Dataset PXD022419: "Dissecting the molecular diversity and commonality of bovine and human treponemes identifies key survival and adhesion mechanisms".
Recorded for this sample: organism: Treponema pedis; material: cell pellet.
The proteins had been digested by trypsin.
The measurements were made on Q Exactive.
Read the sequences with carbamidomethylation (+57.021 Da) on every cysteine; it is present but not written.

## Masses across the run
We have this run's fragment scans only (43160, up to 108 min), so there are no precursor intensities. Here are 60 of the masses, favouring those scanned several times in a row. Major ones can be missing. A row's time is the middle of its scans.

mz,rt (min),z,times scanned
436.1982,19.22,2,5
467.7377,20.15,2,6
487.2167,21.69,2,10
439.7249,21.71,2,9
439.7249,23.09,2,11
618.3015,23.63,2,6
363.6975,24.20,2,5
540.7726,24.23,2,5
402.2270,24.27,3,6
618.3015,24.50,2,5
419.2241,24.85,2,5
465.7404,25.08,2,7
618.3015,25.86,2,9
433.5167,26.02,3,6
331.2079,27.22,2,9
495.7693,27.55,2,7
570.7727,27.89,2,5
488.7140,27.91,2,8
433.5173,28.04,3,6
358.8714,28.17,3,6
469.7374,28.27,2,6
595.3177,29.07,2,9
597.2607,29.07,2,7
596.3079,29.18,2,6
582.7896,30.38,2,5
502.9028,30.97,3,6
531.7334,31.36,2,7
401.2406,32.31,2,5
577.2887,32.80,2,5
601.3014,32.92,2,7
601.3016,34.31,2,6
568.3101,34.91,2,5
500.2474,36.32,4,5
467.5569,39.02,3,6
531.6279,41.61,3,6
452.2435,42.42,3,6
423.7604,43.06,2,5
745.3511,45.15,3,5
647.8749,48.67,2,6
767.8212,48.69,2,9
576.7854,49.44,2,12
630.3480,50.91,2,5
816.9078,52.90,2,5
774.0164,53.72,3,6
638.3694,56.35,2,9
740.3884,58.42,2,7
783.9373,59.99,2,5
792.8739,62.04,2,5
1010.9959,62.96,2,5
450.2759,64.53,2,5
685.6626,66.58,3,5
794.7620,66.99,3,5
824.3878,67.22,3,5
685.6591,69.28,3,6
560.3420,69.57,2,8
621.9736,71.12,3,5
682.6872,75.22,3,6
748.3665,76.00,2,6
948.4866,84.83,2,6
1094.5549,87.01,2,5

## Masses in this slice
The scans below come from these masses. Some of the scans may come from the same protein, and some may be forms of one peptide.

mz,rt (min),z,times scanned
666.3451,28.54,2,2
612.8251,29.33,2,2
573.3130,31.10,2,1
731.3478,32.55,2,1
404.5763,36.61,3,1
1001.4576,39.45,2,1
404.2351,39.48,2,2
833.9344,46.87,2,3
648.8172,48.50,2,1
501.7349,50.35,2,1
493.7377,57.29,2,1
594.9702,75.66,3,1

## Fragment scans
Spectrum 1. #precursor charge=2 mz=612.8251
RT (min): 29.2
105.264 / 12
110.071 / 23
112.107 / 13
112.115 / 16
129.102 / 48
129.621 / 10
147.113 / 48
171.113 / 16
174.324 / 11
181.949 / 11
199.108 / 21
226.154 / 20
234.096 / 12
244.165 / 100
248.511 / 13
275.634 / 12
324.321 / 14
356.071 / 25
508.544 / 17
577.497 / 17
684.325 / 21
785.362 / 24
Identified fragments: nothing assigned
Best hit: not identified

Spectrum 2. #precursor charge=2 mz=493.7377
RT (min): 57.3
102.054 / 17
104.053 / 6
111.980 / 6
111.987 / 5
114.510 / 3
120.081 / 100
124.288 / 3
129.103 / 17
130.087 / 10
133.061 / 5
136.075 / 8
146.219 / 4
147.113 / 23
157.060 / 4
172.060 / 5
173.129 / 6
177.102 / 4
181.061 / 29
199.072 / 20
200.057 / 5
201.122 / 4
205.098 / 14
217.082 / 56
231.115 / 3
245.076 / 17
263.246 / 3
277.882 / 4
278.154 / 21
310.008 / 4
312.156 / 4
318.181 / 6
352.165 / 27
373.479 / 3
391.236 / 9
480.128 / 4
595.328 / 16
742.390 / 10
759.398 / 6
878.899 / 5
Identified fragments:
* 147.113 = y1
* 278.154 = y2
* 391.236 = y3
* 595.328 = y5
* 742.390 = y6
* 245.076 = b2
* 129.103 = y1-H2O
* 130.087 = y1-NH3
* 217.082 = a2
* 177.102 = internal FG-CO
* 205.098 = internal FG
* 318.181 = internal GFL
* 352.165 = internal FGF
* 102.054 = E immonium
* 104.053 = M immonium
* 120.081 = F immonium
Best hit: DEFGFLMK
Assignment confidence: 99%
Runners-up: n/a
Protein: Methyl-accepting chemotaxis protein (TPE_0542, S5ZYC2, Treponema pedis)

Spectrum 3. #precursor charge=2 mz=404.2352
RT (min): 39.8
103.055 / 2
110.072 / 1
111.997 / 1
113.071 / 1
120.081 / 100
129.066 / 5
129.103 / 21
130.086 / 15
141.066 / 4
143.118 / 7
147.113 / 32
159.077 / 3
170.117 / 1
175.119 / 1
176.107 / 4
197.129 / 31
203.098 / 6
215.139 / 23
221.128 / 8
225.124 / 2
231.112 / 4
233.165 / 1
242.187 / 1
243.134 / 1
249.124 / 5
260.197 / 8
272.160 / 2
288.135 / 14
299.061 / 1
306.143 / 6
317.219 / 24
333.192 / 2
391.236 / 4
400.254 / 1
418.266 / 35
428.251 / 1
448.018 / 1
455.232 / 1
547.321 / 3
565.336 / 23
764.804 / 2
Identified fragments:
* 147.113 = y1
* 260.197 = y2
* 317.219 = y3
* 418.266 = y4
* 565.336 = y5
* 243.134 = b2
* 129.103 = y1-H2O
* 130.086 = y1-NH3
* 242.187 = y2-H2O
* 400.254 = y4-H2O
* 547.321 = y5-H2O
* 225.124 = b2-H2O
* 215.139 = a2
* 141.066 = internal TG-H2O
* 159.077 = internal TG
* 221.128 = internal FT-CO
* 231.112 = internal FT-H2O
* 249.124 = internal FT
* 272.160 = internal TGL
* 288.135 = internal FTG-H2O
* 306.143 = internal FTG
* 120.081 = F immonium
Best hit: ELFTGLK
Assignment confidence: 90%
Runners-up: n/a
Protein: ATPase AAA (TPE_2371, S5ZWR2, Treponema pedis)

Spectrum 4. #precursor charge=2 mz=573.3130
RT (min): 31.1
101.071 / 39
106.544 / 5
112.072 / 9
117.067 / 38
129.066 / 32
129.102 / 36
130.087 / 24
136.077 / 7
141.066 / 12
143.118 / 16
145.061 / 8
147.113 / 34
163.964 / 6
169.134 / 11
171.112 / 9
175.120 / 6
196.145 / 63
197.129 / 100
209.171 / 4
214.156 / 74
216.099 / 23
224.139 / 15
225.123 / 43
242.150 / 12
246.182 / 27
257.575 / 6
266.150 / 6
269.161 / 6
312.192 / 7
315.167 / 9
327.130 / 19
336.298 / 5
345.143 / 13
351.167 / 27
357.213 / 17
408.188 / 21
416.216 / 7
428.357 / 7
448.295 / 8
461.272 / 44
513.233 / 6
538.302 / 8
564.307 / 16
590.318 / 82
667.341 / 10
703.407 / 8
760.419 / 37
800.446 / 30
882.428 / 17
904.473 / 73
Identified fragments:
* 147.113 = y1
* 246.182 = y2
* 461.272 = y4
* 590.318 = y5
* 703.407 = y6
* 760.419 = y7
* 904.473 = y9
* 242.150 = b2
* 129.102 = y1-H2O
* 130.087 = y1-NH3
* 357.213 = y3-NH3
* 224.139 = b2-H2O
* 225.123 = b2-NH3
* 538.302 = b6-H2O
* 667.341 = b7-H2O
* 882.428 = b9-H2O
* 101.071 = a1
* 214.156 = a2
* 564.307 = parent-H2O++
* 117.067 = internal GS-CO
* 143.118 = internal LG-CO
* 145.061 = internal GS
* 171.112 = internal LG
* 216.099 = internal SQ
* 315.167 = internal SQV
* 327.130 = internal ESQ-H2O
* 345.143 = internal ESQ
Best hit: QLGSGIESQVK
Assignment confidence: 99%
Runners-up: n/a
Protein: Methyl-accepting chemotaxis protein (TPE_0542, S5ZYC2, Treponema pedis)

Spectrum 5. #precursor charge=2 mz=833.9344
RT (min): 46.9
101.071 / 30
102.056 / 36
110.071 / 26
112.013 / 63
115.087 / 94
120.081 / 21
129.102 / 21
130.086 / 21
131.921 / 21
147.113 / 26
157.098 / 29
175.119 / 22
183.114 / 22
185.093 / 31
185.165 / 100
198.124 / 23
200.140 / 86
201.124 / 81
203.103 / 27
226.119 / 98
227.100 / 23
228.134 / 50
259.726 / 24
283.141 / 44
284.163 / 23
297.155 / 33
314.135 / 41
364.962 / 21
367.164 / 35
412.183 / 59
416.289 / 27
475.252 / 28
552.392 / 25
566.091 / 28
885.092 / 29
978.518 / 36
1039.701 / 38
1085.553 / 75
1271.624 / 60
Identified fragments: nothing assigned
Best hit: unassigned

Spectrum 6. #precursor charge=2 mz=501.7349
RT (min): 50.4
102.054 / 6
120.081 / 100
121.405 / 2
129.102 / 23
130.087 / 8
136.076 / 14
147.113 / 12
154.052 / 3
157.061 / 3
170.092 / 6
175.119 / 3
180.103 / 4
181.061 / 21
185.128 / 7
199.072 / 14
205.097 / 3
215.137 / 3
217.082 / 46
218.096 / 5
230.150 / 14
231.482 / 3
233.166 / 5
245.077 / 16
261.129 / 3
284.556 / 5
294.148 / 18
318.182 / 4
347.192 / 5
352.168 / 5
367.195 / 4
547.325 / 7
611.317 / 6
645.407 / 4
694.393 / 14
Compared with scan 2, the neutral mass is about 15.99 Da heavier. Recurring here: scan 2's b2 and y1. Shifted by that mass: that scan's y2 to 294.148, y5 to 611.317.
Identified fragments:
* 147.113 = y1
* 294.148 = y2
* 611.317 = y5
* 245.077 = b2
* 129.102 = y1-H2O
* 130.087 = y1-NH3
* 230.150 = y2-CH4SO
* 547.325 = y5-CH4SO
* 694.393 = y6-CH4SO
* 217.082 = a2
* 205.097 = internal FG
* 261.129 = internal LM(ox)
* 318.182 = internal GFL
* 352.168 = internal FGF
* 102.054 = E immonium
* 120.081 = F immonium
Best hit: DEFGFLM(ox)K
Assignment confidence: 95%
Runners-up: n/a
Protein: Methyl-accepting chemotaxis protein (TPE_0542, S5ZYC2, Treponema pedis)

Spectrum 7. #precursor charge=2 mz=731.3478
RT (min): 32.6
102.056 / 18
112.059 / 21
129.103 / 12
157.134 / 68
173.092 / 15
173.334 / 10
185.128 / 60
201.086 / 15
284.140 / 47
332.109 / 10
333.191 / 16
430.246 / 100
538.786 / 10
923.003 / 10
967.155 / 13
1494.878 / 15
Identified fragments:
* 333.191 = y2
* 430.246 = y3
* 185.128 = b2
* 129.103 = y1-H2O
* 157.134 = a2
* 173.092 = internal AE-CO
* 201.086 = internal AE
* 284.140 = internal PW
* 332.109 = internal SED
* 102.056 = E immonium
Best hit: IAESEDAQSTPWK
Assignment confidence: 90%
Runners-up: n/a
Protein: ATPase AAA (TPE_2371, S5ZWR2, Treponema pedis)

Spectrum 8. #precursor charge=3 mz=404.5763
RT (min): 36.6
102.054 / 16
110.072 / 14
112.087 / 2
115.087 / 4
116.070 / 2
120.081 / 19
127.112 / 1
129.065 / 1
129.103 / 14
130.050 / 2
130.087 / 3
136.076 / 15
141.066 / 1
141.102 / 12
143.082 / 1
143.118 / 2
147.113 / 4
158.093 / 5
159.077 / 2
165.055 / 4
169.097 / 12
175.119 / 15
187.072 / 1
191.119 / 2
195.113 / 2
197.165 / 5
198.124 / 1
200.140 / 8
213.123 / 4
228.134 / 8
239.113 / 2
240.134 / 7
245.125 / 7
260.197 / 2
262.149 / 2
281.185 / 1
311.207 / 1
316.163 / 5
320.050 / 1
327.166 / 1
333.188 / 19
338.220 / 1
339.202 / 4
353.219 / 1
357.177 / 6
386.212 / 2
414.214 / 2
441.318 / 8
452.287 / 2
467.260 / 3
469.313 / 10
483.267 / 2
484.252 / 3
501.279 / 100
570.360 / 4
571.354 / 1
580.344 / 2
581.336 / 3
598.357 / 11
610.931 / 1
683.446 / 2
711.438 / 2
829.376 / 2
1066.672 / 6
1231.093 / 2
Identified fragments: nothing assigned
Best hit: no peptide assigned

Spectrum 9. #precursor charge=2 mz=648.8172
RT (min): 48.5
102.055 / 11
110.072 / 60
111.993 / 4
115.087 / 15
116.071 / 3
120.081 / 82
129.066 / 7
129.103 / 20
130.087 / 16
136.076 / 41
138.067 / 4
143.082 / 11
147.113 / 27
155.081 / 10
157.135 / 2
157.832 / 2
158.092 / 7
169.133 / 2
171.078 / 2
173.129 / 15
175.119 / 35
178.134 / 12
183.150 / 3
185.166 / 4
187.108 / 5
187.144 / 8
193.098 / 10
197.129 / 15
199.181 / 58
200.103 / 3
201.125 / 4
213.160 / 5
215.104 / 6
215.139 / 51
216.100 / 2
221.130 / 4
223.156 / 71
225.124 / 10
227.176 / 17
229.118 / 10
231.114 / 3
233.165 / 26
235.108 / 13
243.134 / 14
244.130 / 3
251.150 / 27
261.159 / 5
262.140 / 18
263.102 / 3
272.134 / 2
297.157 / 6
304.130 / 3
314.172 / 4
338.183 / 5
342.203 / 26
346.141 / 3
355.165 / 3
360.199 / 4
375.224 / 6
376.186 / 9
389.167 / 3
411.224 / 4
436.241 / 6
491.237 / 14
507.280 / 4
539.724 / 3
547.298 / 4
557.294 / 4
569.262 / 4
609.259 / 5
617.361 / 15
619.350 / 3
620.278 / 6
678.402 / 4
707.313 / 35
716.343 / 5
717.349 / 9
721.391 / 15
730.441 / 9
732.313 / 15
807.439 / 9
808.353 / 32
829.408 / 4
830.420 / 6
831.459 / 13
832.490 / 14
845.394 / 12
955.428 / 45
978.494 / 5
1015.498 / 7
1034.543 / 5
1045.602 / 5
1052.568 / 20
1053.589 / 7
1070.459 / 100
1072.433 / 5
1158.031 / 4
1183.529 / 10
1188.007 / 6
Identified fragments:
* 175.119 = y1
* 360.199 = y3
* 491.237 = y4
* 620.278 = y5
* 707.313 = y6
* 808.353 = y7
* 955.428 = y8
* 1070.459 = y9
* 1183.529 = y10
* 227.176 = b2
* 342.203 = b3
* 158.092 = y1-NH3
* 272.134 = y2-NH3
* 199.181 = a2
* 376.186 = internal LDF
* 102.055 = E immonium
* 120.081 = F immonium
Best hit: ILDFTSEMANR
Assignment confidence: 99%
Runners-up: n/a
Protein: Methyl-accepting chemotaxis protein (TPE_0542, S5ZYC2, Treponema pedis)

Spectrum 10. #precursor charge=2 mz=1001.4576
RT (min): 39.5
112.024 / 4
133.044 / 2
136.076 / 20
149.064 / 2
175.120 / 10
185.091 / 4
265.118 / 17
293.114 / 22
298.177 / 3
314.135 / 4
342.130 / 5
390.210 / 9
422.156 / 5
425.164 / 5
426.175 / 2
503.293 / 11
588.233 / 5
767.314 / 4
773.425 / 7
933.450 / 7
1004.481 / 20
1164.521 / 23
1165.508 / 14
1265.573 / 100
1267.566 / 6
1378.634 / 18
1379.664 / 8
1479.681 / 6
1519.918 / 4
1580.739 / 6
Identified fragments:
* 175.120 = y1
* 390.210 = y3
* 503.293 = y4
* 773.425 = y7
* 933.450 = y8
* 1004.481 = y9
* 1164.521 = y10
* 1265.573 = y11
* 1378.634 = y12
* 1479.681 = y13
* 1580.739 = y14
* 293.114 = b2
* 422.156 = b3
* 265.118 = a2
* 133.044 = C(cam) immonium
* 136.076 = Y immonium
Best hit: YEETTITCACGNVINTR
Assignment confidence: 99%
Runners-up: n/a
Protein: Large ribosomal subunit protein bL31 (rpmE, S6A4W0, Treponema pedis)

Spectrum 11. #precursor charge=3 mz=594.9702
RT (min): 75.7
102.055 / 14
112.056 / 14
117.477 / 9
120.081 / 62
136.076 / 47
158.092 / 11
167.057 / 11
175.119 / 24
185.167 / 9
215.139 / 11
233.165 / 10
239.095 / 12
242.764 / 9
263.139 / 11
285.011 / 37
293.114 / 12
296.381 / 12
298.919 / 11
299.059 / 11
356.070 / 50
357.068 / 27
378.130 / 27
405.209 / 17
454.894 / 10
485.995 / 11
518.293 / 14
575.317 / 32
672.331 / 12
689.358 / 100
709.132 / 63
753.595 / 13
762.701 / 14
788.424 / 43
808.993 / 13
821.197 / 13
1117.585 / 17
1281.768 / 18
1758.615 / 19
Identified fragments:
* 175.119 = y1
* 405.209 = y3
* 518.293 = y4
* 575.317 = y5
* 689.358 = y6
* 788.424 = y7
* 158.092 = y1-NH3
* 672.331 = y6-NH3
* 233.165 = a2
* 215.139 = internal LT
* 263.139 = internal VY
* 293.114 = internal YE
* 378.130 = internal FDD
* 102.055 = E immonium
* 120.081 = F immonium
* 136.076 = Y immonium
Best hit: IFDDVYELVNGLTER
Assignment confidence: 90%
Runners-up: n/a
Protein: Methyl-accepting chemotaxis protein (TPE_0542, S5ZYC2, Treponema pedis)

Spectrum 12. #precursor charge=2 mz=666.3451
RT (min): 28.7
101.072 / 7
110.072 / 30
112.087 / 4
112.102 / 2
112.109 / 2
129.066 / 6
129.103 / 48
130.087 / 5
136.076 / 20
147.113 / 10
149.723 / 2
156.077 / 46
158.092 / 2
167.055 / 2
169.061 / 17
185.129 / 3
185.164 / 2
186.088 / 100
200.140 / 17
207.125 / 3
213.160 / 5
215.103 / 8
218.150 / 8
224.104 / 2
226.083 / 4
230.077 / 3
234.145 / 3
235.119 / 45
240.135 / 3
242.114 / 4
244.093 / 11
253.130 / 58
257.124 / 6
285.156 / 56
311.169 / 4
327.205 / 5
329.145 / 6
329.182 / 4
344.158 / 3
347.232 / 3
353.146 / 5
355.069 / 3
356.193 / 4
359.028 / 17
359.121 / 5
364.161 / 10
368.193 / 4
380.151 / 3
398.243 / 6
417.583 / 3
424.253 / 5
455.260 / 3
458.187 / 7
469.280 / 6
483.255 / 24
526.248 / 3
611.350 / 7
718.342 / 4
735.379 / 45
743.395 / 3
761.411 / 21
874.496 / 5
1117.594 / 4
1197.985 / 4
Identified fragments:
* 147.113 = y1
* 234.145 = y2
* 347.232 = y3
* 761.411 = y7
* 874.496 = y8
* 1117.594 = y10
* 215.103 = b2
* 329.145 = b3
* 458.187 = b4
* 129.103 = y1-H2O
* 130.087 = y1-NH3
* 743.395 = y7-H2O
* 101.072 = Q immonium
Best hit: VDNEIATQNLSK
Assignment confidence: 90%
Runners-up: n/a
Protein: Sulfurtransferase-like selenium metabolism protein YedF (yedF, A0AAE6IVE8, Treponema phagedenis)

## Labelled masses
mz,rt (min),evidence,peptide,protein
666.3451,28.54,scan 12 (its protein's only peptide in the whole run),VDNEIATQNLSK,yedF (rests on one peptide)
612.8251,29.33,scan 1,not assigned,-
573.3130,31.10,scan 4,QLGSGIESQVK,Methyl-accepting chemotaxis protein (S5ZYC2)
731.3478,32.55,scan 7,IAESEDAQSTPWK,ATPase AAA (S5ZWR2)
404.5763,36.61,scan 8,not assigned,-
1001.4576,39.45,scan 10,YEETTITCACGNVINTR,rpmE
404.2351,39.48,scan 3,ELFTGLK,ATPase AAA (S5ZWR2)
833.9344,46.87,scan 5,not assigned,-
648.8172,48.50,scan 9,ILDFTSEMANR,Methyl-accepting chemotaxis protein (S5ZYC2)
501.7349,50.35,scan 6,DEFGFLM(ox)K,Methyl-accepting chemotaxis protein (S5ZYC2)
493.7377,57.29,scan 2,DEFGFLMK,Methyl-accepting chemotaxis protein (S5ZYC2)
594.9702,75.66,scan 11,IFDDVYELVNGLTER,Methyl-accepting chemotaxis protein (S5ZYC2)

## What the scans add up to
- Scans 2, 4, 6, 9 and 11: 4 peptides of Methyl-accepting chemotaxis protein (TPE_0542, S5ZYC2, Treponema pedis). These scans cover residues 245-255, 268-275, 353-363 and 504-518 of its 622 residues.
- Scans 3 and 7: 2 peptides of ATPase AAA (TPE_2371, S5ZWR2, Treponema pedis). These scans cover residues 76-95 of its 542 residues.